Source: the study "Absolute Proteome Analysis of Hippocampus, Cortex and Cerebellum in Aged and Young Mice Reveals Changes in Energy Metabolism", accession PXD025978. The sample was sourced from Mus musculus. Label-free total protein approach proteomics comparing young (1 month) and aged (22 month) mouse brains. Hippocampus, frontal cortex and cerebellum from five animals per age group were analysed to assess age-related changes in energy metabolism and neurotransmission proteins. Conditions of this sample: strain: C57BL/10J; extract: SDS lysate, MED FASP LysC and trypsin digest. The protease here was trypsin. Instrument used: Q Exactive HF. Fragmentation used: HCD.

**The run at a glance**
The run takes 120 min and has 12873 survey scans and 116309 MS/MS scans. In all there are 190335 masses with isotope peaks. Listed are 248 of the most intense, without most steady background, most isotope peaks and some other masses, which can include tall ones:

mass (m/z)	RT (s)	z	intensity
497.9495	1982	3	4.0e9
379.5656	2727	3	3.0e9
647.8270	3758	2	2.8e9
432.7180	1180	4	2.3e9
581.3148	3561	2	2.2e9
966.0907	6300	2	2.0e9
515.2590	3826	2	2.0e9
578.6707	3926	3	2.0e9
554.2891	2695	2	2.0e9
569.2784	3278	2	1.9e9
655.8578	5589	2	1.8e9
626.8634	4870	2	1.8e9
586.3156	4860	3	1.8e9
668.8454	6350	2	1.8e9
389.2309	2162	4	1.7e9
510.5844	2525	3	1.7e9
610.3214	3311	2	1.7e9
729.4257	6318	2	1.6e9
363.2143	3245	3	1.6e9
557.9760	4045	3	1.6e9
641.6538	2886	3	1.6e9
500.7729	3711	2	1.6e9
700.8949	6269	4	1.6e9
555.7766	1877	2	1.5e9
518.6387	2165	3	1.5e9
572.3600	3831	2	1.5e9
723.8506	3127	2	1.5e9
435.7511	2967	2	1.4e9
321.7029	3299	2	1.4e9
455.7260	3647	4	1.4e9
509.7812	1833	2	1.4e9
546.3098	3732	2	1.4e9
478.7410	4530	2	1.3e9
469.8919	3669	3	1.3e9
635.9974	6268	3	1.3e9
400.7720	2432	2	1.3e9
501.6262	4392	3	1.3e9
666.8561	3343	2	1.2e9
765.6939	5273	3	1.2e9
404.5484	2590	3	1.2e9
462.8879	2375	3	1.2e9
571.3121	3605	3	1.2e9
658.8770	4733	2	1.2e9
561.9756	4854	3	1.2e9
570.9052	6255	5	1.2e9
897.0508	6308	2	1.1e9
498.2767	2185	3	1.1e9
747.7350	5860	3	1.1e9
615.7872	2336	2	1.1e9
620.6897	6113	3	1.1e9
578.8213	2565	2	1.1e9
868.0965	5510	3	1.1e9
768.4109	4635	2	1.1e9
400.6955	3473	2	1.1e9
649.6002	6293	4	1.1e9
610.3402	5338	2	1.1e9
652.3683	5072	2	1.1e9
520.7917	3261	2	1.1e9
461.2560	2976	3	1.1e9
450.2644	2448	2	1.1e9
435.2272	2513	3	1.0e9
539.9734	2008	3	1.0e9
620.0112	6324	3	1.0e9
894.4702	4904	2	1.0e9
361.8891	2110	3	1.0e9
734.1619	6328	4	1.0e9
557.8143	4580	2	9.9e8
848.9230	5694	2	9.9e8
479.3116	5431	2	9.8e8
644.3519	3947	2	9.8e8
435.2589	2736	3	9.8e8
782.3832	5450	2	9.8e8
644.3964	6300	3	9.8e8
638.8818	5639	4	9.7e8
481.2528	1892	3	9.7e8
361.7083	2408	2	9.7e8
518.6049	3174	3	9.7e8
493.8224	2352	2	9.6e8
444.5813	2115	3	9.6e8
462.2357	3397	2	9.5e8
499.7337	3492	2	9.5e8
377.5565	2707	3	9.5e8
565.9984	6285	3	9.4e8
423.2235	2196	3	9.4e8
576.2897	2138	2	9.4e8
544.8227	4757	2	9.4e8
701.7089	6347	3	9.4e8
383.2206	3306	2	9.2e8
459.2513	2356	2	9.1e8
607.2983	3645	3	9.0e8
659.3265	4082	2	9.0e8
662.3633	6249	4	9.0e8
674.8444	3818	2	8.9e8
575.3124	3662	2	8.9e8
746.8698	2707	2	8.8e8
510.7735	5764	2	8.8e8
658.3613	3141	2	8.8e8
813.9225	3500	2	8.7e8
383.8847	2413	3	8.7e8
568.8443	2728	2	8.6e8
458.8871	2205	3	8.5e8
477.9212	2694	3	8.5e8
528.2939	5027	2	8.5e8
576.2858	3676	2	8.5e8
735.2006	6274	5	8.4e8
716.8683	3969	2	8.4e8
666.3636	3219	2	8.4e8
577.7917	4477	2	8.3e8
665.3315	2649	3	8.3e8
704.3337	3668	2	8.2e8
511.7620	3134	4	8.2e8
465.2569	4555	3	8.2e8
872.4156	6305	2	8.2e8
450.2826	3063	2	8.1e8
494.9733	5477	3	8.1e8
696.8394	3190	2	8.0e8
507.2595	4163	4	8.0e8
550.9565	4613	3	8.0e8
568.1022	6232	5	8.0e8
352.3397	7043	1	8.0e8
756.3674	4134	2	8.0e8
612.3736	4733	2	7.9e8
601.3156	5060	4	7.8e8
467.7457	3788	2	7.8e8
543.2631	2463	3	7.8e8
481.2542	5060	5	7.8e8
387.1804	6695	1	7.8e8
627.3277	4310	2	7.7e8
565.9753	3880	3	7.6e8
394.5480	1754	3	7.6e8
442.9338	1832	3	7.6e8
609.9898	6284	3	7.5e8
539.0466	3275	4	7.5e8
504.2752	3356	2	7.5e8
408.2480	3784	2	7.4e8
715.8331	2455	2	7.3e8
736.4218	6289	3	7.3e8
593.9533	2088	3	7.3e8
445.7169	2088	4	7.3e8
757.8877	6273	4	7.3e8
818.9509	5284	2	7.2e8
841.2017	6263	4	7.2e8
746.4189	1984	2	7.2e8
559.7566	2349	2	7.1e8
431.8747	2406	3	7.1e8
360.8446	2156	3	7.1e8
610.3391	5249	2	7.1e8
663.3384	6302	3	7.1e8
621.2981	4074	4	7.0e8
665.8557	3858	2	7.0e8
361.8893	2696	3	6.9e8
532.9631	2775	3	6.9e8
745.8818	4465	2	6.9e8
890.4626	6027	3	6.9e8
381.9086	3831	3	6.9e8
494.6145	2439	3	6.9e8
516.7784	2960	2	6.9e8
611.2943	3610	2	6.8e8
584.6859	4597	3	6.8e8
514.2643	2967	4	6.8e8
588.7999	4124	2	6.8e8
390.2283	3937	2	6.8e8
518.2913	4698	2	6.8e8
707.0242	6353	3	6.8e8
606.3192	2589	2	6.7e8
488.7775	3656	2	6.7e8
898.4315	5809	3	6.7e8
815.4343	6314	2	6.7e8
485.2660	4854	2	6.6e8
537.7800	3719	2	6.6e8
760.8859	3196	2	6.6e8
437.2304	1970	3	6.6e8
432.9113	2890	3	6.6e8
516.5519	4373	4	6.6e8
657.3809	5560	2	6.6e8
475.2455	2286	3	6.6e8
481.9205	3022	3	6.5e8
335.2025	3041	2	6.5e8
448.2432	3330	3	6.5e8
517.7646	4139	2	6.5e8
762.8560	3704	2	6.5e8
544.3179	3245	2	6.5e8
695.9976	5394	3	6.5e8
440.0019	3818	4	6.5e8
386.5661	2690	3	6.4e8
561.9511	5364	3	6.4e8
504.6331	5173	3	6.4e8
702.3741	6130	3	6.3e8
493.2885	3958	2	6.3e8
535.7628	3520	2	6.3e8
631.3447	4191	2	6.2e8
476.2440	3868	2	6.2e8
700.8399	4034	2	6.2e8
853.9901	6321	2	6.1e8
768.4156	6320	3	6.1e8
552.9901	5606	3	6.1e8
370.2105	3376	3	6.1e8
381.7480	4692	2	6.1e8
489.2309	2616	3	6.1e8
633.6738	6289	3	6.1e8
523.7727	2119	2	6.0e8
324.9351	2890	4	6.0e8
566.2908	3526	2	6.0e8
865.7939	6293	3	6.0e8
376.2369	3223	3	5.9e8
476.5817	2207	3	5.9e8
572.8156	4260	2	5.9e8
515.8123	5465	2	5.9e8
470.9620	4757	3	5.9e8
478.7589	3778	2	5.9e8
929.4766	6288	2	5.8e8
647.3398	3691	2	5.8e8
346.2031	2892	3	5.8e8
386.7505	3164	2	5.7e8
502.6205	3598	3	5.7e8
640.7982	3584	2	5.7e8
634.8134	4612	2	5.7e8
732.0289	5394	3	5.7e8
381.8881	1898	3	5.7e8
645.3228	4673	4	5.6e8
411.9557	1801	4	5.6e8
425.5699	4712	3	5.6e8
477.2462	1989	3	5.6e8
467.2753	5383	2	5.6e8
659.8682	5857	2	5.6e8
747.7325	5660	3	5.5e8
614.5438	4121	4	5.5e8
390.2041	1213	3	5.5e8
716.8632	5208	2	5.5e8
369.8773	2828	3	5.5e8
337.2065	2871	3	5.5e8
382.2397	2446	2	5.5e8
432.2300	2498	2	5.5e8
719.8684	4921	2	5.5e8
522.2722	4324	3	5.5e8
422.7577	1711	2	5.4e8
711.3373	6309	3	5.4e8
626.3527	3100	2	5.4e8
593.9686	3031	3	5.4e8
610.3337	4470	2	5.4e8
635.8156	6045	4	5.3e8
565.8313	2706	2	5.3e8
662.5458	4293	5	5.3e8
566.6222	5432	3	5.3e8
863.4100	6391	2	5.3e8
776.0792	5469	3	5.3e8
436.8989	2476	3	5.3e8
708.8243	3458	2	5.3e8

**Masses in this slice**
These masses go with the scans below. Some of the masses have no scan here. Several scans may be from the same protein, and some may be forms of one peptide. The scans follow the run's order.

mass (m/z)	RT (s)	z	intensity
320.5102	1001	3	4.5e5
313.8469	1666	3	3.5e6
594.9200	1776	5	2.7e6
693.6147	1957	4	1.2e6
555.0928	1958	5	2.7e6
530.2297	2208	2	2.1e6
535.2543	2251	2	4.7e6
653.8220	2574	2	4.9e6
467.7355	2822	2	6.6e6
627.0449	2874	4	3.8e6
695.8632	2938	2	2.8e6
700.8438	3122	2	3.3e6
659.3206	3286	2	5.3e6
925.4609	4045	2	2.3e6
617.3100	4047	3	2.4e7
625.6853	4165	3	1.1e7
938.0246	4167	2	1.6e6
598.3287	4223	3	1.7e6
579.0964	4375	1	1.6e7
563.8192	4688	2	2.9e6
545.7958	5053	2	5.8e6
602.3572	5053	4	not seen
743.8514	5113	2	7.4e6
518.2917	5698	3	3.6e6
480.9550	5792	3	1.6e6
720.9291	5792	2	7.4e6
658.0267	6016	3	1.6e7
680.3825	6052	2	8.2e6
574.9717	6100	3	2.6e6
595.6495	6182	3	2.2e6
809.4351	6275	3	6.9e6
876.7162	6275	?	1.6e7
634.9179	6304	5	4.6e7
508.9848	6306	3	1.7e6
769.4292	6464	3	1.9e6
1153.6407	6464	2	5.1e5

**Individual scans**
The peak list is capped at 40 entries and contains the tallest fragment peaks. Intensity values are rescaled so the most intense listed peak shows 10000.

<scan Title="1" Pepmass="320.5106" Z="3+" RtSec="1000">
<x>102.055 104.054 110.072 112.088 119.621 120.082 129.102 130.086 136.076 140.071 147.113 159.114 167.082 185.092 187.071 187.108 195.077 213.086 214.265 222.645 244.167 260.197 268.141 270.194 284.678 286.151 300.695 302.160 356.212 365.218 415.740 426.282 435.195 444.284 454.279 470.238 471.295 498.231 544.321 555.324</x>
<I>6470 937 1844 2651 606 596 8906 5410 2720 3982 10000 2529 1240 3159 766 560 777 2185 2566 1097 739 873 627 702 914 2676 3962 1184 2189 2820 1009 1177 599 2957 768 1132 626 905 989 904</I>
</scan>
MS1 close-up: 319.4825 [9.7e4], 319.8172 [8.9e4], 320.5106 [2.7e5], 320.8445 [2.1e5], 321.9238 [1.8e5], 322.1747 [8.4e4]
Labelled peaks: {"y1 +K": 147.113, "y2 +I": 260.197, "y4 +PS": 444.284, "y4^2": 222.645, "y5^2 +R": 300.695, "y6^2 +E": 365.218, "y7^2 +T": 415.740, "y1-18": 129.102, "y1-17": 130.086, "y6-18^2": 356.212, "b2-18": 213.086, "b4-18": 498.231, "a1": 102.055, "PS-18 internal": 167.082, "PS internal": 185.092, "ER-18 internal": 268.141, "ER internal": 286.151, "RPSI internal": 454.279, "ERPS internal": 470.238, "immonium R-17": 112.088}
Proposed sequence: ETERPSIK
Confidence: 99%

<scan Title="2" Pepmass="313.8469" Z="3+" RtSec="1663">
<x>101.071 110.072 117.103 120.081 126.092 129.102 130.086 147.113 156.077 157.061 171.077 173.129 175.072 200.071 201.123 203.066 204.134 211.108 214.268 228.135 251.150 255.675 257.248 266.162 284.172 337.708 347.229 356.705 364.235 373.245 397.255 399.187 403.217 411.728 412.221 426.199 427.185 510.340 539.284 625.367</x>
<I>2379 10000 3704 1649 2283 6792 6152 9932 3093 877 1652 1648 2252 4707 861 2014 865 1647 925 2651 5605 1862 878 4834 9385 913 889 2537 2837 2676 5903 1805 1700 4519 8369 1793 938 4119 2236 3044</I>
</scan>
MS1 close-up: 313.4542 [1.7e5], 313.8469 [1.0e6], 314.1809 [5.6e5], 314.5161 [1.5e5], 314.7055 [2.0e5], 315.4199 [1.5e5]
Labelled peaks: {"y1 +K": 147.113, "y2 +H": 284.172, "y3 +L": 397.255, "y4 +L": 510.340, "y4^2": 255.675, "y5 +D": 625.367, "y6^2 +S": 356.705, "b2 +VQ": 228.135, "y1-18": 129.102, "y1-17": 130.086, "y2-18": 266.162, "y7-18^2": 411.728, "y7-17^2": 412.221, "b2-17": 211.108, "SD-28 internal": 175.072, "SD internal": 203.066, "LH internal": 251.150, "LLH internal": 364.235, "immonium Q": 101.071, "immonium H": 110.072}
Proposed sequence: VQSDLLHK
Confidence: 99%

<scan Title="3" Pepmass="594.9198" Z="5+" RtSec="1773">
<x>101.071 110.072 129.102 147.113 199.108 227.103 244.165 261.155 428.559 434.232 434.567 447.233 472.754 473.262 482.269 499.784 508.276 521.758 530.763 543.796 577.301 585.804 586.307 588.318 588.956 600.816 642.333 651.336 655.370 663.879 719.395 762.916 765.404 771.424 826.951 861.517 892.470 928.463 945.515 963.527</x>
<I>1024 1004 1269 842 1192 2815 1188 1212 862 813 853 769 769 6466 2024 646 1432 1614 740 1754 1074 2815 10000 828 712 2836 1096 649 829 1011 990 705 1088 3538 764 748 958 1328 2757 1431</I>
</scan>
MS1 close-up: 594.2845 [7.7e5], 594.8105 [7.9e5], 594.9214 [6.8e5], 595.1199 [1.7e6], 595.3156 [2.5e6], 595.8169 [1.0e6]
Labelled peaks: {"y1 +K": 147.113, "y8": 861.517, "y12^2": 663.879, "y14^2 +SQ": 771.424, "b8^2": 472.754, "b9^2 +A": 508.276, "b10^2 +A": 543.796, "b11^2 +N": 600.816, "b12^2 +T": 651.336, "b12^3": 434.567, "y1-18": 129.102, "y12-17^2": 655.370, "y13-17^2": 719.395, "y14-17^2": 762.916, "b12-18^2": 642.333, "immonium Q": 101.071, "immonium H": 110.072}
Proposed sequence: EVHRHTALAANTQSQQSIHTTTLARAK
Confidence: 90%

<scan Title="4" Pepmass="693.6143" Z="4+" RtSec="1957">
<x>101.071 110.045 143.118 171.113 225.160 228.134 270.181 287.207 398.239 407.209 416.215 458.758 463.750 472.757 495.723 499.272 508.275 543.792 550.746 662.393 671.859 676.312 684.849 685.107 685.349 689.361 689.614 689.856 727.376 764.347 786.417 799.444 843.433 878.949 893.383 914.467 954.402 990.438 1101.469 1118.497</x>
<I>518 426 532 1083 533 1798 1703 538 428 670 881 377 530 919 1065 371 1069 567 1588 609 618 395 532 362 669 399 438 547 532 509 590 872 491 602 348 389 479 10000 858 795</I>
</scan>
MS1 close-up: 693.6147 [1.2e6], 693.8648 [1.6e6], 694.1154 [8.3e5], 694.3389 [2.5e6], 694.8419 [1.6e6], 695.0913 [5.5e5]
Relative to scan 3, the neutral mass is about 199.13 Da lighter. The peaks in common include scan 3's b8^2, b9^2 and b10^2. Shifted by that mass, divided by the ion's charge: scan 3's y14^2 to 671.859 (y12^2 here).
Labelled peaks: {"y7": 799.444, "y12^2": 671.859, "y14^2 +TQ": 786.417, "y15^2 +N": 843.433, "y16^2 +A": 878.949, "y17^2 +A": 914.467, "b7^2": 416.215, "b8^2 +L": 472.757, "b9^2 +A": 508.275, "b10^2 +A": 543.792, "y13-17^2": 727.376, "b7-18^2": 407.209, "b8-18^2": 463.750, "b9-18^2": 499.272, "precursor-17^4": 689.361, "immonium Q": 101.071, "precursor-17^4 isotope": 689.614}
Proposed sequence: EVHRHTALAANTQSQQSIHTTTLAR
Confidence: 90%
Likely also present: GLVQPESQSEDAK/2 at m/z 694.34, with b2 171.113, b3 270.181, b4 398.239, y7 764.347, y8 893.383, y9 990.438, y10 1118.497

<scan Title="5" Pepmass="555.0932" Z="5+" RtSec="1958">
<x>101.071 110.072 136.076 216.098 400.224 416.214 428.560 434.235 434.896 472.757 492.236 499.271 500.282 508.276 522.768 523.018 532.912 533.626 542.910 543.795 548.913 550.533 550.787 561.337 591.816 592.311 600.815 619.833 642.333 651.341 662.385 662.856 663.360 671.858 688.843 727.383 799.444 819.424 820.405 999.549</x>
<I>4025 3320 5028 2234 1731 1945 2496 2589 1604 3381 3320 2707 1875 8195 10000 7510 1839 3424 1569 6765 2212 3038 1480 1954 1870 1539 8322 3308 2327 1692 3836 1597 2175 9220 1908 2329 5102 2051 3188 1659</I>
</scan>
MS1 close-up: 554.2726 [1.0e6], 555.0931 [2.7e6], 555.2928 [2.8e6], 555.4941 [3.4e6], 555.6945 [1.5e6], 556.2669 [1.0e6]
The same neutral mass as scan 4, at another charge and at about the same time. Shared peaks include that scan's b7^2, b8^2, b9^2, b10^2, y7 and y12^2.
Labelled peaks: {"y5": 561.337, "y6 +T": 662.385, "y7 +H": 799.444, "y7^2": 400.224, "y9^2 +SI": 500.282, "y12^2 +SQQ": 671.858, "b7^2": 416.214, "b8^2 +L": 472.757, "b9^2 +A": 508.276, "b10^2 +A": 543.795, "b11^2 +N": 600.815, "b12^2 +T": 651.341, "y11-17^2": 619.833, "y12-18^2": 662.856, "b9-18^2": 499.271, "b11-18^2": 591.816, "b12-18^2": 642.333, "NT internal": 216.098, "immonium Q": 101.071, "immonium H": 110.072, "y12-18^2 isotope": 663.360}
Proposed sequence: EVHRHTALAANTQSQQSIHTTTLAR
Confidence: 90%

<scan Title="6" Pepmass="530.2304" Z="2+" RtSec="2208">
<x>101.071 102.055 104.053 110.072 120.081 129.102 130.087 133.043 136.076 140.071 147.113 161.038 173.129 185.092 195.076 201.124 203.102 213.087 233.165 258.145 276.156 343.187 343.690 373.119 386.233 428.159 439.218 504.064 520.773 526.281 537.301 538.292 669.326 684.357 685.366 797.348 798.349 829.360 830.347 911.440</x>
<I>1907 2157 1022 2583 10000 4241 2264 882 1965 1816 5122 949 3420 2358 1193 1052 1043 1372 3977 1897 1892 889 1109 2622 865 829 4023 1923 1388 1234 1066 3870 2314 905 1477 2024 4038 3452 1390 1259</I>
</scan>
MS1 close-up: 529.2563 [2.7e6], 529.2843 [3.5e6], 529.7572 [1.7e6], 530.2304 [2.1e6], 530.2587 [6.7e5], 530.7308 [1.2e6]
Labelled peaks: {"y1 +K": 147.113, "y2 +E": 276.156, "y3 +Y": 439.218, "y4 +V": 538.292, "y5 +M": 669.326, "y7 +GC": 829.360, "y1-18": 129.102, "y1-17": 130.087, "y2-18": 258.145, "b2-18": 213.087, "b4-18": 373.119, "a1": 102.055, "a2": 203.102, "immonium M": 104.053, "immonium Y": 136.076}
Proposed sequence: ETGCMVYEK
Confidence: 99%

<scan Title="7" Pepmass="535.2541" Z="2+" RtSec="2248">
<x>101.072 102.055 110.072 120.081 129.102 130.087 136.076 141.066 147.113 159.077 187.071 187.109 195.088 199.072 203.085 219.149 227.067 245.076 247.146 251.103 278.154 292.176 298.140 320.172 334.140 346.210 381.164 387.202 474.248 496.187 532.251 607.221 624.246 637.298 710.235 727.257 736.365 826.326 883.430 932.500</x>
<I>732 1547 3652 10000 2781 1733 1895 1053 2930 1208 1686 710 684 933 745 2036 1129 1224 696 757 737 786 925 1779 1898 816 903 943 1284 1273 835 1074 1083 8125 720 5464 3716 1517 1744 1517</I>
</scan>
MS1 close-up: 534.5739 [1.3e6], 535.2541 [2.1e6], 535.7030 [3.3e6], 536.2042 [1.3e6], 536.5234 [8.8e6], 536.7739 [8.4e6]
Labelled peaks: {"y1 +K": 147.113, "y3 +AQ": 346.210, "y6 +CST": 637.298, "y7 +V": 736.365, "y8 +F": 883.430, "b2 +AD": 187.071, "b3 +F": 334.140, "y1-18": 129.102, "y1-17": 130.087, "a2": 159.077, "VC internal": 203.085, "FV-28 internal": 219.149, "FV internal": 247.146, "immonium Q": 101.072, "immonium F": 120.081}
Proposed sequence: ADFVCSTAQK
Confidence: 99%

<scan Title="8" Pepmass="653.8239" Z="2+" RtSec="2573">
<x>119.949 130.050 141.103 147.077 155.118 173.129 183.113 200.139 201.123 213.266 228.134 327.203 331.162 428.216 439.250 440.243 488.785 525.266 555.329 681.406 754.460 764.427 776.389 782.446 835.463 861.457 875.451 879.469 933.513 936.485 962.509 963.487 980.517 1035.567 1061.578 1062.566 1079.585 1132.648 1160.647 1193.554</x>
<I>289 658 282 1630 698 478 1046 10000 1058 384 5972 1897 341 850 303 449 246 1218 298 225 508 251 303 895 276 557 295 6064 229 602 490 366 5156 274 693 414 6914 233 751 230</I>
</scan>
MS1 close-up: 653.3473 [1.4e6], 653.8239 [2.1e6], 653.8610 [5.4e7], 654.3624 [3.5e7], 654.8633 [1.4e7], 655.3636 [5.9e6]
Labelled peaks: {"y7": 776.389, "y8 +V": 875.451, "y11 +SCQ": 1193.554, "b2 +IS": 201.123, "b2-18": 183.113, "a2": 173.129}
Proposed sequence: ISCQVNSAVEEK
Confidence: 90%

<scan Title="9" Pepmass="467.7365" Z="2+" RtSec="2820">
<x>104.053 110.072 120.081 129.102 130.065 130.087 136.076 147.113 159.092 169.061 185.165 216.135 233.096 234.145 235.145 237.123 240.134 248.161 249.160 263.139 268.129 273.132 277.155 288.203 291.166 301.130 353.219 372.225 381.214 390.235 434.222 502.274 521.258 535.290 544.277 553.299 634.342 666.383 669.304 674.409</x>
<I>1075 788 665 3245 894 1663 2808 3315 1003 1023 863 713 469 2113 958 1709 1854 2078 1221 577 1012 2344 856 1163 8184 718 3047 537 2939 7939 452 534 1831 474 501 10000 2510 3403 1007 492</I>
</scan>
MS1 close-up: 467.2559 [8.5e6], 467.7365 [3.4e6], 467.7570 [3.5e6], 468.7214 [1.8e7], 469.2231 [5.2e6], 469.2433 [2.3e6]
Labelled peaks: {"y1 +K": 147.113, "y2 +T": 248.161, "y4 +AD": 434.222, "y5 +S": 521.258, "y6 +L": 634.342, "b2 +NW": 301.130, "y1-18": 129.102, "y1-17": 130.087, "b6-18": 669.304, "a2": 273.132, "immonium W": 159.092}
Proposed sequence: NWLSADTK
Confidence: 99%

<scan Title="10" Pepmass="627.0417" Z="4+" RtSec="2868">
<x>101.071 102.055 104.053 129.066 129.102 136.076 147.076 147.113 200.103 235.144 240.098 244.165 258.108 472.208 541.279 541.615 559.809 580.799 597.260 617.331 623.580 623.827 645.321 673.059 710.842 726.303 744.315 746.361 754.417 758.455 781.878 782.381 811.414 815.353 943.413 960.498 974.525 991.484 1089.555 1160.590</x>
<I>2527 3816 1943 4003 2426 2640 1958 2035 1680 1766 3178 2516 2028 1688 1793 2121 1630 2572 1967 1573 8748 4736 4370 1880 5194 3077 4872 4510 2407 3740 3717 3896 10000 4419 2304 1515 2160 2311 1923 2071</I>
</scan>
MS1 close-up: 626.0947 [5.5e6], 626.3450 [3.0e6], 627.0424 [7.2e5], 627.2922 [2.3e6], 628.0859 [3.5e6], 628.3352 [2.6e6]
Labelled peaks: nothing assigned
Proposed sequence: none found

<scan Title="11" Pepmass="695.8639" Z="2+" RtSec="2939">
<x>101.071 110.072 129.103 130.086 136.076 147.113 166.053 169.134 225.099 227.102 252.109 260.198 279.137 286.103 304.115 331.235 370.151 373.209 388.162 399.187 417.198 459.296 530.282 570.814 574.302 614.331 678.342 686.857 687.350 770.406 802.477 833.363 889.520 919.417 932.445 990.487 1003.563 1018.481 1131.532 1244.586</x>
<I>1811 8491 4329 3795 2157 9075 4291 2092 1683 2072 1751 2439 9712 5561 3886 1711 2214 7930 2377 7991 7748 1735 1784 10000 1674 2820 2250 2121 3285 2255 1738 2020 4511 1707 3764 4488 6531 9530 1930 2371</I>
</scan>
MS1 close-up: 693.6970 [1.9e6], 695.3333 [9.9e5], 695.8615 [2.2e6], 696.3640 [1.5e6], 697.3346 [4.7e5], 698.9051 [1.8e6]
Labelled peaks: {"y1 +K": 147.113, "y2 +I": 260.198, "y3 +A": 331.235, "y4 +Q": 459.296, "y8": 889.520, "y9 +N": 1003.563, "y10^2 +H": 570.814, "y11^2 +S": 614.331, "b3 +YSH": 388.162, "b7": 833.363, "b10 +VQA": 1131.532, "y1-18": 129.103, "y1-17": 130.086, "b3-18": 370.151, "precursor-18^2": 686.857, "precursor-17^2": 687.350, "SH internal": 225.099, "HN internal": 252.109, "immonium Q": 101.071, "immonium H": 110.072, "immonium Y": 136.076}
Proposed sequence: YSHNSLMVQAIK
Confidence: 99%

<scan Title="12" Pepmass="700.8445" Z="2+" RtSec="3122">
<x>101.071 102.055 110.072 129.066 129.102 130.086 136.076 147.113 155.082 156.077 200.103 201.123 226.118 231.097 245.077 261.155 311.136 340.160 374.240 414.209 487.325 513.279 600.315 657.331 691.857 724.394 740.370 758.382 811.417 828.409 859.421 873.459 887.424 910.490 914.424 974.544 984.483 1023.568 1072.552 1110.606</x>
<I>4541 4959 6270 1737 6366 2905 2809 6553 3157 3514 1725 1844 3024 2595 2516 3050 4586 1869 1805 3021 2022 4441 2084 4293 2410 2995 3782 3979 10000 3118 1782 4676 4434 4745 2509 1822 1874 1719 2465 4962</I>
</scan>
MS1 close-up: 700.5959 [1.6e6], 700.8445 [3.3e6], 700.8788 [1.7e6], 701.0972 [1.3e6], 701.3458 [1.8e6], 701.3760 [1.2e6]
Labelled peaks: {"y1 +K": 147.113, "y9": 873.459, "y11 +AQ": 1072.552, "y1-18": 129.102, "y1-17": 130.086, "y10-17": 984.483, "b3-18": 311.136, "a1": 102.055, "immonium Q": 101.071}
Proposed sequence: EAQAQGDPVACAIK
Confidence: 60%

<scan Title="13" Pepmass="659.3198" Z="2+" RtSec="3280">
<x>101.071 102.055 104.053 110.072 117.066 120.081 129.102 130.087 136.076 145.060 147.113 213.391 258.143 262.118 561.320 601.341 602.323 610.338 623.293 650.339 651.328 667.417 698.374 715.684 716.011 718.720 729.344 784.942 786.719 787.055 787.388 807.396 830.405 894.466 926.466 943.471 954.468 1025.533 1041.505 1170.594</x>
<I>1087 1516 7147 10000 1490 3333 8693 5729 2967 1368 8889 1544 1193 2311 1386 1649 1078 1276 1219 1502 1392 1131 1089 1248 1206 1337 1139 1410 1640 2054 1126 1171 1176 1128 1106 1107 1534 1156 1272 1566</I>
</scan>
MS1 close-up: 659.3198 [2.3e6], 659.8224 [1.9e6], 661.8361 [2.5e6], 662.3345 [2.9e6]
Labelled peaks: nothing assigned
Proposed sequence: no peptide assigned

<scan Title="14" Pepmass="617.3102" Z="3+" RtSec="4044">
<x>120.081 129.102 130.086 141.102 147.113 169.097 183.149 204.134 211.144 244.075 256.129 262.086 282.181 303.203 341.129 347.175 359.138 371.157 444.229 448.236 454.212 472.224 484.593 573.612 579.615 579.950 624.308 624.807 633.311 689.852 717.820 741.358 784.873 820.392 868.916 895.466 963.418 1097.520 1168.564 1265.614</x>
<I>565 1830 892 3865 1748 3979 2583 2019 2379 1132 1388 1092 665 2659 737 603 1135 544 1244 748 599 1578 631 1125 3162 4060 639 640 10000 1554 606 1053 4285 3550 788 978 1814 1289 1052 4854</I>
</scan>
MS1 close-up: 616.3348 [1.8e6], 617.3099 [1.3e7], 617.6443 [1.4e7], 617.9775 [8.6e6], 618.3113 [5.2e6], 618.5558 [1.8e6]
Labelled peaks: {"y1 +K": 147.113, "y2 +G": 204.134, "y3 +V": 303.203, "y8": 895.466, "y8^2": 448.236, "y10 +SD": 1097.520, "y11 +A": 1168.564, "y12 +P": 1265.614, "y12^2": 633.311, "y13^2 +L": 689.852, "y14^2 +C": 741.358, "y15^2 +S": 784.873, "y16^2 +A": 820.392, "y17^2 +P": 868.916, "y17^3": 579.615, "b2 +LP": 211.144, "b3 +A": 282.181, "b5 +SC": 472.224, "y1-18": 129.102, "y1-17": 130.086, "y12-18^2": 624.308, "b5-18": 454.212, "a2": 183.149, "a5": 444.229, "PA-28 internal": 141.102, "PA internal": 169.097, "ASC-18 internal": 244.075, "PAS internal": 256.129, "ASC internal": 262.086, "PASC internal": 359.138, "PASD internal": 371.157, "immonium F": 120.081, "y17^3 isotope": 579.950, "y12-18^2 isotope": 624.807}
Proposed sequence: LPASCLPASDSFRSDVGK
Confidence: 99%

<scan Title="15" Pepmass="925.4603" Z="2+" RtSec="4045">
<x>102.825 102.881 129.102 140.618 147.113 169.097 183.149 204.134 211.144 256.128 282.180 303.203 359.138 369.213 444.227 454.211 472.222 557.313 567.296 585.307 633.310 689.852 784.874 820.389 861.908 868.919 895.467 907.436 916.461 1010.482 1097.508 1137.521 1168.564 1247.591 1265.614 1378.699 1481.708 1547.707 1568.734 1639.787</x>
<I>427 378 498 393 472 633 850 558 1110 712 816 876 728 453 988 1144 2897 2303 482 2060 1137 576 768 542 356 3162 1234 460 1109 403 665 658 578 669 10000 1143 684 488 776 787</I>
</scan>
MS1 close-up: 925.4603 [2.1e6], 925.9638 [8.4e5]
The same neutral mass as scan 14, at another charge and at about the same time. The peaks in common include that scan's y8, y11, y12, y12^2, y13^2, y15^2, y16^2 and y17^2.
Labelled peaks: {"y1 +K": 147.113, "y2 +G": 204.134, "y3 +V": 303.203, "y8": 895.467, "y9 +D": 1010.482, "y11 +AS": 1168.564, "y12 +P": 1265.614, "y12^2": 633.310, "y13 +L": 1378.699, "y13^2": 689.852, "y14 +C": 1481.708, "y15 +S": 1568.734, "y15^2": 784.874, "y16 +A": 1639.787, "y16^2": 820.389, "y17^2 +P": 868.919, "b2 +LP": 211.144, "b3 +A": 282.180, "b4 +S": 369.213, "b5 +C": 472.222, "b6 +L": 585.307, "b15": 1547.707, "y1-18": 129.102, "y12-18": 1247.591, "b5-18": 454.211, "b6-18": 567.296, "a2": 183.149, "a5": 444.227, "a6": 557.313, "precursor-18^2": 916.461, "PA internal": 169.097, "PAS internal": 256.128, "PASC internal": 359.138}
Proposed sequence: LPASCLPASDSFRSDVGK
Confidence: 99%

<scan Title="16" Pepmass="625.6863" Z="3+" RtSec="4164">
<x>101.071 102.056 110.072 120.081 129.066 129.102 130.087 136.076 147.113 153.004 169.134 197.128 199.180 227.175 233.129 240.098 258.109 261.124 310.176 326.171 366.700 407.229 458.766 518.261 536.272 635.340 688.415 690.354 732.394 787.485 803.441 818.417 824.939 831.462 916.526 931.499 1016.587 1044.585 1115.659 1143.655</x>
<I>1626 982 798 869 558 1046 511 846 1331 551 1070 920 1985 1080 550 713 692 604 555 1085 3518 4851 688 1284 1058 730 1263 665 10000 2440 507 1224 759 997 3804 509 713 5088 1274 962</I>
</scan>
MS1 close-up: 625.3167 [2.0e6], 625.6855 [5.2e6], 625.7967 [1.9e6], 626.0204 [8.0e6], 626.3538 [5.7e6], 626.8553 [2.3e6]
Labelled peaks: {"y1 +K": 147.113, "y2 +Y": 310.176, "y3 +P": 407.229, "y4 +E": 536.272, "y5 +V": 635.340, "y6 +P": 732.394, "y6^2": 366.700, "y7 +V": 831.462, "y14^2": 824.939, "b2 +IL": 227.175, "b6": 688.415, "b7 +V": 787.485, "b8 +E": 916.526, "b8^2": 458.766, "b9 +Q": 1044.585, "b10 +V": 1143.655, "y1-18": 129.102, "y1-17": 130.087, "y4-18": 518.261, "a2": 199.180, "a9": 1016.587, "a10": 1115.659, "VP-28 internal": 169.134, "VP internal": 197.128, "PY-28 internal": 233.129, "EQ-18 internal": 240.098, "EQ internal": 258.109, "PY internal": 261.124, "PVE internal": 326.171, "immonium Q": 101.071, "immonium E": 102.056, "immonium Y": 136.076}
Proposed sequence: ILYRAAVEQVPVEPYK
Confidence: 99%

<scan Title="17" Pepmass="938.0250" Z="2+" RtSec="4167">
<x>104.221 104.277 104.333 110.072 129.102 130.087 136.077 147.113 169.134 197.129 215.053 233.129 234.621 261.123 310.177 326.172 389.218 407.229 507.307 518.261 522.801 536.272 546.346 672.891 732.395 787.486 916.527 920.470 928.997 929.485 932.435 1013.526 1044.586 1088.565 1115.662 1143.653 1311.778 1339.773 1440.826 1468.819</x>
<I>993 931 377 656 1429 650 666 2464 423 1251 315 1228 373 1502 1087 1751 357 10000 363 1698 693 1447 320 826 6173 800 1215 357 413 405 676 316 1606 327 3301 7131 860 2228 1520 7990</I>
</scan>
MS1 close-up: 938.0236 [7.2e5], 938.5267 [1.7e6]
The same neutral mass as scan 16, in a different charge state and at about the same time. The peaks in common include scan 16's b8, b9, b10, y1, y2, y3, y4 and y6.
Labelled peaks: {"y1 +K": 147.113, "y2 +Y": 310.177, "y3 +P": 407.229, "y4 +E": 536.272, "y6 +PV": 732.395, "y9 +EQV": 1088.565, "b4": 546.346, "b7 +AAV": 787.486, "b8 +E": 916.527, "b9 +Q": 1044.586, "b9^2": 522.801, "b10 +V": 1143.653, "b12 +PV": 1339.773, "b13 +E": 1468.819, "y1-18": 129.102, "y1-17": 130.087, "y3-18": 389.218, "y4-18": 518.261, "a10": 1115.662, "a12": 1311.778, "a13": 1440.826, "VP-28 internal": 169.134, "VP internal": 197.129, "PY-28 internal": 233.129, "PY internal": 261.123, "PVE internal": 326.172, "immonium Y": 136.077}
Proposed sequence: ILYRAAVEQVPVEPYK
Confidence: 99%

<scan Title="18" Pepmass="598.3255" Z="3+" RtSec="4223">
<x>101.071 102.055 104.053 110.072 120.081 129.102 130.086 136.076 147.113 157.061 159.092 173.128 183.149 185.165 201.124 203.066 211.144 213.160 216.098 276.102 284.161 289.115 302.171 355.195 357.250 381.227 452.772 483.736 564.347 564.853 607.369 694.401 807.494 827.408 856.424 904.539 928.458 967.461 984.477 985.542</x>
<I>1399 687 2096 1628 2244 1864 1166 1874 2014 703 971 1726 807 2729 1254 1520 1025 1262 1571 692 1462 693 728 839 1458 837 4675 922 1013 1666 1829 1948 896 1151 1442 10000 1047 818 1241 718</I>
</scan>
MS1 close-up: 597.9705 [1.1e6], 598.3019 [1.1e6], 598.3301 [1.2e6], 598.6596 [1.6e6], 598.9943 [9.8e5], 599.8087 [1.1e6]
Labelled peaks: {"y5": 607.369, "y6 +S": 694.401, "y8 +PL": 904.539, "y8^2": 452.772, "b2 +SD": 203.066, "SLT-18 internal": 284.161, "SLT internal": 302.171, "immonium Q": 101.071, "immonium H": 110.072}
Proposed sequence: SDSQASLTVPLSPHVVR
Confidence: 90%

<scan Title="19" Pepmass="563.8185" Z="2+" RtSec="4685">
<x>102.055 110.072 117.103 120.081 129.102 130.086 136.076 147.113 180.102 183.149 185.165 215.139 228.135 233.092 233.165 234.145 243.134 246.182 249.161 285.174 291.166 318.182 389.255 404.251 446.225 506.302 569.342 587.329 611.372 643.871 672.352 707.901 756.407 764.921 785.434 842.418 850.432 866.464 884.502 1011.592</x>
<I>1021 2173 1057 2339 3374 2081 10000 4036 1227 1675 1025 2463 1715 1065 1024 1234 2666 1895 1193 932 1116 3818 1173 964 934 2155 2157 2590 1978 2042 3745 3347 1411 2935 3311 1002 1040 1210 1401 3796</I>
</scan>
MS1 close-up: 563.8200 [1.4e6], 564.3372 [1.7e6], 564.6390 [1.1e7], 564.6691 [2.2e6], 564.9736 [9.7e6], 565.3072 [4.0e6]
Labelled peaks: {"y5": 569.342, "y5^2": 285.174, "y6 +C": 672.352, "y7 +I": 785.434, "y8 +V": 884.502, "b2 +EL": 243.134, "a1": 102.055, "a2": 215.139}
Proposed sequence: ELVICPPVTR
Confidence: 90%

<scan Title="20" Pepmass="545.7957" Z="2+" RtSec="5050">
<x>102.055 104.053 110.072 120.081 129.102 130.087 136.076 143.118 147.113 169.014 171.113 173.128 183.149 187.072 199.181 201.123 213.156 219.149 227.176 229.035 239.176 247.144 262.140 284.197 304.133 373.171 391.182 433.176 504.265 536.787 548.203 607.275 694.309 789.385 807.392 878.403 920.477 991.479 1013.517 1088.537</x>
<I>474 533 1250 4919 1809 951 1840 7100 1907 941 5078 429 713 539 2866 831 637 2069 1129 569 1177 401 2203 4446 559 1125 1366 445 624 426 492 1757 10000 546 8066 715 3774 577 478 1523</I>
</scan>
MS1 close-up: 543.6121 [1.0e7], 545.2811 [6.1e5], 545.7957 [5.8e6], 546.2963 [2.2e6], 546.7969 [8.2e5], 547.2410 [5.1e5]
Labelled peaks: {"y1 +K": 147.113, "y2 +D": 262.140, "y3 +E": 391.182, "y4 +I": 504.265, "y5 +C": 607.275, "y6 +S": 694.309, "y7 +L": 807.392, "y8 +L": 920.477, "b2 +GL": 171.113, "b3 +L": 284.197, "y1-18": 129.102, "y1-17": 130.087, "y3-18": 373.171, "y7-18": 789.385, "a2": 143.118, "precursor-18^2": 536.787, "LS-28 internal": 173.128, "LL-28 internal": 199.181, "LS internal": 201.123, "LL internal": 227.176, "LSC internal": 304.133, "SCIE internal": 433.176, "immonium E": 102.055}
Proposed sequence: GLLLSCIEDK
Confidence: 99%

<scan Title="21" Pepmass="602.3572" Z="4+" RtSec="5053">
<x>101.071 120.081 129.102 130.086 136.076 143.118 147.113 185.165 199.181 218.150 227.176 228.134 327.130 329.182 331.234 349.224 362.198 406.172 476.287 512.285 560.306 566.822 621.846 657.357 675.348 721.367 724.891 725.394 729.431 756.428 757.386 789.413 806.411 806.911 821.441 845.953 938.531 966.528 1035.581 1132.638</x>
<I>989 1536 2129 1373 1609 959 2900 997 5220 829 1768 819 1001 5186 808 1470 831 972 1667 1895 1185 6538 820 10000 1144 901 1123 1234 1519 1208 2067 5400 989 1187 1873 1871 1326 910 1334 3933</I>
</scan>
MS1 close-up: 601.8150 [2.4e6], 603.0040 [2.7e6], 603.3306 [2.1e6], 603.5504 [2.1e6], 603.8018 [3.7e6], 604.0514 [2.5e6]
Labelled peaks: {"y1 +K": 147.113, "y2 +A": 218.150, "y3 +I": 331.234, "y14^2": 729.431, "b7^2": 362.198, "y1-18": 129.102, "y1-17": 130.086, "immonium F": 120.081}
Proposed sequence: SARHALSLIATARPPAFITTIAK
Confidence: 60%

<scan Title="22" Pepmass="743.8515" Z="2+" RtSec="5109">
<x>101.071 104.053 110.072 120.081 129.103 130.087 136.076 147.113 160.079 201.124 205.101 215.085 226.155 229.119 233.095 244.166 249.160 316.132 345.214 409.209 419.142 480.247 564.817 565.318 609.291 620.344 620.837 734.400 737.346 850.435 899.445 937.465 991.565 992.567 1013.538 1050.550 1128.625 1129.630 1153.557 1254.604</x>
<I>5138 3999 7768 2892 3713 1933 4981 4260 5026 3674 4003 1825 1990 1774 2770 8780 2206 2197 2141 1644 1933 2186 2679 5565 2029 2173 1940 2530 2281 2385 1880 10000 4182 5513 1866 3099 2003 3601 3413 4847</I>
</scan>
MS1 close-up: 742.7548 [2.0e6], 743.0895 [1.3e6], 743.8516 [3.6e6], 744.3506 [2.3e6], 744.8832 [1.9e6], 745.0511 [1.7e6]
Labelled peaks: {"y1 +K": 147.113, "y3 +FD": 409.209, "y4 +A": 480.247, "y5 +E": 609.291, "y6 +Q": 737.346, "y7 +L": 850.435, "y8 +S": 937.465, "y9 +I": 1050.550, "y10 +C": 1153.557, "y11 +T": 1254.604, "b2 +MT": 233.095, "y1-18": 129.103, "y1-17": 130.087, "b2-18": 215.085, "b3-18": 316.132, "b4-18": 419.142, "a2": 205.101, "IS internal": 201.124, "immonium Q": 101.071, "immonium M": 104.053, "immonium F": 120.081}
Proposed sequence: MTTCISLQEAFDK
Confidence: 99%

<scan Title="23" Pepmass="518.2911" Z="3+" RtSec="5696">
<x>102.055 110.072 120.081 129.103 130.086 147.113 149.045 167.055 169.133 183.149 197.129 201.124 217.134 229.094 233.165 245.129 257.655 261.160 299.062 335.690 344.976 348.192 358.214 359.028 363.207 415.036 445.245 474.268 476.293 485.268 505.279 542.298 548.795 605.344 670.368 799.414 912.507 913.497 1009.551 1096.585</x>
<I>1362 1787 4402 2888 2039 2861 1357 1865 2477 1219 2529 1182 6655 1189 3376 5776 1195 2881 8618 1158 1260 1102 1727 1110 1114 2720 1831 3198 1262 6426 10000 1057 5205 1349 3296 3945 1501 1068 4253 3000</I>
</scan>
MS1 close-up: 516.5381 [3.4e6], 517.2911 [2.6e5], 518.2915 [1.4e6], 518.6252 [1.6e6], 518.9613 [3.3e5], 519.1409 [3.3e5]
Labelled peaks: {"y1 +K": 147.113, "y3 +CL": 363.207, "y4 +I": 476.293, "y6 +GH": 670.368, "y6^2": 335.690, "y7 +E": 799.414, "y8 +L": 912.507, "y9 +P": 1009.551, "y9^2": 505.279, "y10 +S": 1096.585, "y10^2": 548.795, "y11^2 +L": 605.344, "y13^3 +PF": 485.268, "b2 +VP": 197.129, "y1-18": 129.103, "y1-17": 130.086, "a2": 169.133, "LS internal": 201.124, "PF-28 internal": 217.134, "FL-28 internal": 233.165, "PF internal": 245.129, "FL internal": 261.160, "FLS internal": 348.192, "PFL internal": 358.214, "PFLS internal": 445.245, "PFLSP internal": 542.298, "immonium E": 102.055, "immonium H": 110.072, "immonium F": 120.081}
Proposed sequence: VPFLSPLEGHICLK
Confidence: 99%

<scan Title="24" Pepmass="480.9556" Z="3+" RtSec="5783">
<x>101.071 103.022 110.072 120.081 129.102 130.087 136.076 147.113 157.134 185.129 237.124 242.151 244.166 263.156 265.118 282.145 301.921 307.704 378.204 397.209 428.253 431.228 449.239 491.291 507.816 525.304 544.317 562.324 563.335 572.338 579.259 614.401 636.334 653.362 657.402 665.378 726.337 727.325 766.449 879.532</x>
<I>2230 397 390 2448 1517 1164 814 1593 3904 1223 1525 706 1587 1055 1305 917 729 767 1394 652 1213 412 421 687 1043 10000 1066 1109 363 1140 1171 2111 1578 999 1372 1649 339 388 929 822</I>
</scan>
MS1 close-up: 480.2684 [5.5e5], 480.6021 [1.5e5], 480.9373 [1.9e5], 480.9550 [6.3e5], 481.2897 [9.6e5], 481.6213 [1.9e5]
Labelled peaks: {"y1 +K": 147.113, "y2 +P": 244.166, "y4 +PS": 428.253, "y5 +P": 525.304, "y5^2": 263.156, "y6 +Q": 653.362, "y7 +L": 766.449, "y8 +L": 879.532, "b2 +AL": 185.129, "b4 +TY": 449.239, "b5 +L": 562.324, "y1-18": 129.102, "y1-17": 130.087, "y6-17": 636.334, "b4-18": 431.228, "b5-18": 544.317, "b6-18": 657.402, "a2": 157.134, "TY-28 internal": 237.124, "LQ internal": 242.151, "TY internal": 265.118, "PPS internal": 282.145, "LTY internal": 378.204, "LTYL internal": 491.291, "immonium Q": 101.071, "immonium Y": 136.076}
Proposed sequence: ALTYLLLQPPSPK
Confidence: 99%

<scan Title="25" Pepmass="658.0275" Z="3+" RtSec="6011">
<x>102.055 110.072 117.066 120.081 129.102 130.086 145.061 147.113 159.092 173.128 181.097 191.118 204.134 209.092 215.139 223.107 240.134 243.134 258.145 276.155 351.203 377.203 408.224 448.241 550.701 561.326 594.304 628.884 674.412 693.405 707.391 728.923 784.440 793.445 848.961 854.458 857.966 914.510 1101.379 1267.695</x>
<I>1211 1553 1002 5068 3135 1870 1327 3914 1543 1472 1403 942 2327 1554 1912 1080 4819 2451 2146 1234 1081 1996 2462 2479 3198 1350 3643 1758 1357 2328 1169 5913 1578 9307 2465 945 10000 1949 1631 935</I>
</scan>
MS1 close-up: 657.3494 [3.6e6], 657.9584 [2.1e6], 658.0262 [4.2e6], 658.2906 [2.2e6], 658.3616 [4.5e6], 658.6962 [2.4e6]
Labelled peaks: {"y1 +K": 147.113, "y2 +E": 276.155, "y3 +T": 377.203, "y4 +A": 448.241, "y5 +I": 561.326, "y6 +L": 674.412, "y11^2": 628.884, "y12^2 +E": 693.405, "y13^2 +A": 728.923, "y14^2 +E": 793.445, "y15^2 +E": 857.966, "y16^2 +L": 914.510, "b2 +GS": 145.061, "b3 +L": 258.145, "b16^2": 848.961, "y1-18": 129.102, "y1-17": 130.086, "y14-18^2": 784.440, "b3-18": 240.134, "a2": 117.066, "LE-28 internal": 215.139, "LE internal": 243.134, "immonium E": 102.055}
Proposed sequence: GSLEEAEAERLLLIATEK
Confidence: 99%

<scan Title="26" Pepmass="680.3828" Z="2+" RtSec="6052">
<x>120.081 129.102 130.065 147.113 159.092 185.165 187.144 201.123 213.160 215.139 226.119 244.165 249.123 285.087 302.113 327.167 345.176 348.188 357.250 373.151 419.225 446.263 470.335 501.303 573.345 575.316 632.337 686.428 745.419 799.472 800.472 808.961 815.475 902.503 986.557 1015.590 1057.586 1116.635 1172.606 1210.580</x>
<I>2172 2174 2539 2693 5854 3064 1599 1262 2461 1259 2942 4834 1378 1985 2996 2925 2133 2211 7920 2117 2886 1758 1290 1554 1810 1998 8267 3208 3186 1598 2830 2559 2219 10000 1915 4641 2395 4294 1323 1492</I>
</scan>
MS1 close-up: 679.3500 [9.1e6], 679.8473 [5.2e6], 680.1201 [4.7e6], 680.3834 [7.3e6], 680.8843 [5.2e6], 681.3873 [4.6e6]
Labelled peaks: {"y1 +K": 147.113, "y3 +PL": 357.250, "y4 +L": 470.335, "y5 +C": 573.345, "y6 +I": 686.428, "y7 +E": 815.475, "y8 +S": 902.503, "y9 +L": 1015.590, "y10 +T": 1116.635, "b4": 345.176, "y1-18": 129.102, "b3-18": 226.119, "b4-18": 327.167}
Proposed sequence: GSVTLSEICLPLK
Confidence: 99%
Likely also present: VLTFALSEEVRPQDTVSVIGGVAGGSK/4 at m/z 679.87, with b2 213.160, y4 348.188, y5 419.225, y7 575.316, y8 632.337, y9 745.419

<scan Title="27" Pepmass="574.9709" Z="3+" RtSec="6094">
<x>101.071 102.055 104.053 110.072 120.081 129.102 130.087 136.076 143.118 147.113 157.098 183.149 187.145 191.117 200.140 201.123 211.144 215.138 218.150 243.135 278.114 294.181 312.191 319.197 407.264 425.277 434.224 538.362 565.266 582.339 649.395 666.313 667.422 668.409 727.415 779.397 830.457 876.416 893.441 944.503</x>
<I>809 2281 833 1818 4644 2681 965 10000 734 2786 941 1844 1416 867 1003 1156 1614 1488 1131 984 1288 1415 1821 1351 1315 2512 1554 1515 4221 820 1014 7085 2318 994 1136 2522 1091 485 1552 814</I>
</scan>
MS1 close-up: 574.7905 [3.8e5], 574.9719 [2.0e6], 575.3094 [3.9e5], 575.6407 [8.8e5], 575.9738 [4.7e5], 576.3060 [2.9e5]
Labelled peaks: {"y1 +K": 147.113, "y2 +A": 218.150, "y3 +T": 319.197, "y4 +D": 434.224, "y5 +M": 565.266, "y6 +T": 666.313, "y7 +L": 779.397, "y8 +N": 893.441, "b2 +PL": 211.144, "b3 +T": 312.191, "b4 +L": 425.277, "b5 +L": 538.362, "b8 +EYN": 944.503, "y1-18": 129.102, "y1-17": 130.087, "y2-18": 200.140, "y2-17": 201.123, "y8-17": 876.416, "b3-18": 294.181, "b4-18": 407.264, "b6-18": 649.395, "a2": 183.149, "LT-28 internal": 187.145, "LT internal": 215.138, "LE internal": 243.135, "YN internal": 278.114, "immonium E": 102.055, "immonium M": 104.053, "immonium Y": 136.076}
Proposed sequence: PLTLLEYNLTMDTAK
Confidence: 99%

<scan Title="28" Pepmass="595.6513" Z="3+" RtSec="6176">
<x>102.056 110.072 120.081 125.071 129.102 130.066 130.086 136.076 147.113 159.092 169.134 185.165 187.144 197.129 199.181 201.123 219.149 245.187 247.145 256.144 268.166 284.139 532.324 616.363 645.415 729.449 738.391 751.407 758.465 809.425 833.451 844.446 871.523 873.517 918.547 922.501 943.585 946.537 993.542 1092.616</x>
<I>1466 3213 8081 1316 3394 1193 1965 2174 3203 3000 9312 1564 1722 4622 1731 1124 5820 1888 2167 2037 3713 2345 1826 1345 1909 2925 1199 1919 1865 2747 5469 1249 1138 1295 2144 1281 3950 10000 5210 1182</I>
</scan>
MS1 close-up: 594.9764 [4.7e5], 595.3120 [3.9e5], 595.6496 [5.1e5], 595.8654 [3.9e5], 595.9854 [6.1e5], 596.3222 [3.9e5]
Labelled peaks: {"y1 +K": 147.113, "y4 +TRQ": 532.324, "y7 +DLI": 873.517, "y12^2": 751.407, "y13^2 +W": 844.446, "b2 +PW": 284.139, "y1-18": 129.102, "y1-17": 130.086, "a2": 256.144, "immonium W": 159.092}
Proposed sequence: PWLVDDWDLITRQK
Confidence: 85%

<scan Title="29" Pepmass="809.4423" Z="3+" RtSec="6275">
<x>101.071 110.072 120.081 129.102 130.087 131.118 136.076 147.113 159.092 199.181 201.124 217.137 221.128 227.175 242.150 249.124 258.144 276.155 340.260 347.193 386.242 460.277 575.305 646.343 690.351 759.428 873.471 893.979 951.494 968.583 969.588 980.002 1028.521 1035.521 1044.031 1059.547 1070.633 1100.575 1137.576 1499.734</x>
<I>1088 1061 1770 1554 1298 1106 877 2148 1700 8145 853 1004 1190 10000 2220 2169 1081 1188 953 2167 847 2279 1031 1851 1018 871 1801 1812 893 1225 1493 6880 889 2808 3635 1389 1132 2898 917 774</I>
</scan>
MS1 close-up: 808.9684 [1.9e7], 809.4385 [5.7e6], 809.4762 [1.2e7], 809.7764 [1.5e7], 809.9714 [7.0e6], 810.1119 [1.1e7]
Labelled peaks: {"y1 +K": 147.113, "y2 +E": 276.155, "y3 +A": 347.193, "y4 +I": 460.277, "y5 +D": 575.305, "y6 +A": 646.343, "y7 +I": 759.428, "y8 +N": 873.471, "y9 +W": 1059.547, "y16^2": 893.979, "y17^2 +D": 951.494, "y18^2 +G": 980.002, "y19^2 +Q": 1044.031, "y20^2 +I": 1100.575, "b2 +LL": 227.175, "b3 +I": 340.260, "y1-18": 129.102, "y1-17": 130.087, "y2-18": 258.144, "y19-17^2": 1035.521, "a2": 199.181, "IQ internal": 242.150, "immonium Q": 101.071, "immonium W": 159.092}
Proposed sequence: LLIQGDSSGRLNIWNIADIAEK
Confidence: 99%

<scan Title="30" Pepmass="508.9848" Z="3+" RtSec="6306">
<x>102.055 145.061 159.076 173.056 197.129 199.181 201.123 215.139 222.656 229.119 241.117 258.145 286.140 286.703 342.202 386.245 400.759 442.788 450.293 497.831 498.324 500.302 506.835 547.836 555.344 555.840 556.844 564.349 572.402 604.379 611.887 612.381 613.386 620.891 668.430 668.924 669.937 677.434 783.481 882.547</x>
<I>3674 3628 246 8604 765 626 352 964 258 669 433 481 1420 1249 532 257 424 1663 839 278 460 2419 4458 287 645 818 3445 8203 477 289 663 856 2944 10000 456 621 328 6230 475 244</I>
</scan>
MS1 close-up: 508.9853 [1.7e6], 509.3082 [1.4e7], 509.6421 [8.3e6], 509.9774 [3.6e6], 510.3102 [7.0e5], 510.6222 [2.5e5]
Labelled peaks: {"y10^2": 613.386, "y11^2 +I": 669.937, "y2-18": 258.145, "a2": 159.076, "immonium E": 102.055}
Proposed sequence: GEILRVIEILIEK
Confidence: 60%

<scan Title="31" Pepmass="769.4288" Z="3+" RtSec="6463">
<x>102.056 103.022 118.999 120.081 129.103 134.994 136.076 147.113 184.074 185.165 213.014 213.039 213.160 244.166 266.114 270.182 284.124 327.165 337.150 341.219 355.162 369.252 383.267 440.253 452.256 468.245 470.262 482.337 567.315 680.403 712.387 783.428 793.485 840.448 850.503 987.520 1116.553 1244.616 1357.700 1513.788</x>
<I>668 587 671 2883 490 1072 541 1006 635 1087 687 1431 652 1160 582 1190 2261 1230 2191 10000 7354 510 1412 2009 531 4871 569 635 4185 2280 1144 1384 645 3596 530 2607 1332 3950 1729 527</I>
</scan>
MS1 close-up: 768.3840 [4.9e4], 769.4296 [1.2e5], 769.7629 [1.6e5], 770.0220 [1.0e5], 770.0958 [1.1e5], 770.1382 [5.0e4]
Labelled peaks: {"y1 +K": 147.113, "y2 +P": 244.166, "y3 +P": 341.219, "y4 +E": 470.262, "y6 +EI": 712.387, "y7 +A": 783.428, "y8 +G": 840.448, "y9 +F": 987.520, "y10 +E": 1116.553, "y12 +GA": 1244.616, "y13 +I": 1357.700, "y15 +GV": 1513.788, "b3 +(-17.03)-QAT": 284.124, "b4 +A": 355.162, "b5 +I": 468.245, "b6 +V": 567.315, "b7 +L": 680.403, "b8 +L": 793.485, "b9 +G": 850.503, "y1-18": 129.103, "b3-18": 266.114, "b4-18": 337.150, "a4": 327.165, "a5": 440.253, "IV-28 internal": 185.165, "IV internal": 213.160, "LGV internal": 270.182, "VLLG internal": 383.267, "immonium E": 102.056, "immonium F": 120.081}
Proposed sequence: (-17.03)-QATAIVLLGVIGAEFGAEIEPPK
Confidence: 99%

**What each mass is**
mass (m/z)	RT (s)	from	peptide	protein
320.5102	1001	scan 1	ETERPSIK	Anln
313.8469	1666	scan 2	VQSDLLHK	Slc38a1
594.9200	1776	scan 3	EVHRHTALAANTQSQQSIHTTTLARAK	Wdr7
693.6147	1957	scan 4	EVHRHTALAANTQSQQSIHTTTLAR	Wdr7
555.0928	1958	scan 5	EVHRHTALAANTQSQQSIHTTTLAR	Wdr7
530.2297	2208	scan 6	ETGCMVYEK	Slc38a1
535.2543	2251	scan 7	ADFVCSTAQK	Anln
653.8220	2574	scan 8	ISCQVNSAVEEK	Anln
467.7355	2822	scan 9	NWLSADTK	Anln
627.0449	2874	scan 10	unlabelled	-
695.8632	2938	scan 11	YSHNSLMVQAIK	Wdr7
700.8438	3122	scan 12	EAQAQGDPVACAIK (uncertain)	Nemf, if the peptide is right
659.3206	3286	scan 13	unlabelled	-
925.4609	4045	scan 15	LPASCLPASDSFRSDVGK	Wdr7
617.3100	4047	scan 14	LPASCLPASDSFRSDVGK	Wdr7
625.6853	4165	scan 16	ILYRAAVEQVPVEPYK	Bckdhb
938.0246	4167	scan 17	ILYRAAVEQVPVEPYK	Bckdhb
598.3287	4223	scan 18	SDSQASLTVPLSPHVVR	Smcr8
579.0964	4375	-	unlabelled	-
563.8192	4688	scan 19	ELVICPPVTR	Wdr7
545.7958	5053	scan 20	GLLLSCIEDK	Bckdhb
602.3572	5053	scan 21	SARHALSLIATARPPAFITTIAK (uncertain)	Wdr7, if the peptide is right
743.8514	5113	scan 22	MTTCISLQEAFDK	Wdr7
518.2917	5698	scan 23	VPFLSPLEGHICLK	Anln
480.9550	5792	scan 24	ALTYLLLQPPSPK	Wdr7
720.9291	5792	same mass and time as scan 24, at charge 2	ALTYLLLQPPSPK	Wdr7
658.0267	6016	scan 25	GSLEEAEAERLLLIATEK	Anln
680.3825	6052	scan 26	GSVTLSEICLPLK	Anln
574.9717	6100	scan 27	PLTLLEYNLTMDTAK	Wdr7
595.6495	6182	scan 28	PWLVDDWDLITRQK	Morf4l1
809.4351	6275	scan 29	LLIQGDSSGRLNIWNIADIAEK	Wdr7
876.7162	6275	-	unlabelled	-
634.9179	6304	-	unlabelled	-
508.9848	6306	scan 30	GEILRVIEILIEK (uncertain)	Wdr7, if the peptide is right
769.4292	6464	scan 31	(-17.03)-QATAIVLLGVIGAEFGAEIEPPK	Wdr7
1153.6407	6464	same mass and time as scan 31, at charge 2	(-17.03)-QATAIVLLGVIGAEFGAEIEPPK	Wdr7

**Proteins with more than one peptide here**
- Scans 1, 7, 8, 9, 23, 25 and 26: 7 peptides of Anillin (Anln, Q8K298). These scans cover residues 678-685, 747-764, 799-821, 959-984 and 1082-1089 of its 1121 residues.
- Scans 2 and 6: 2 peptides of Sodium-coupled neutral amino acid symporter 1 (Slc38a1, Q8K2P7). These scans cover residues 128-136 and 335-342 of its 485 residues.
- Scans 3, 4, 5, 11, 14, 15, 19, 22, 24, 27, 29 and 31: 10 peptides of WD repeat-containing protein 7 (Wdr7, Q920I9). These scans cover residues 285-302, 322-331, 343-364, 373-385, 669-680, 787-801, 1122-1144, 1177-1189 and 1276-1302 of its 1489 residues. Scans 21 and 30 may belong here too.
- Scans 16, 17 and 20: 2 peptides of 2-oxoisovalerate dehydrogenase subunit beta, mitochondrial (Bckdhb, Q6P3A8). These scans cover residues 221-230 and 240-255 of its 390 residues.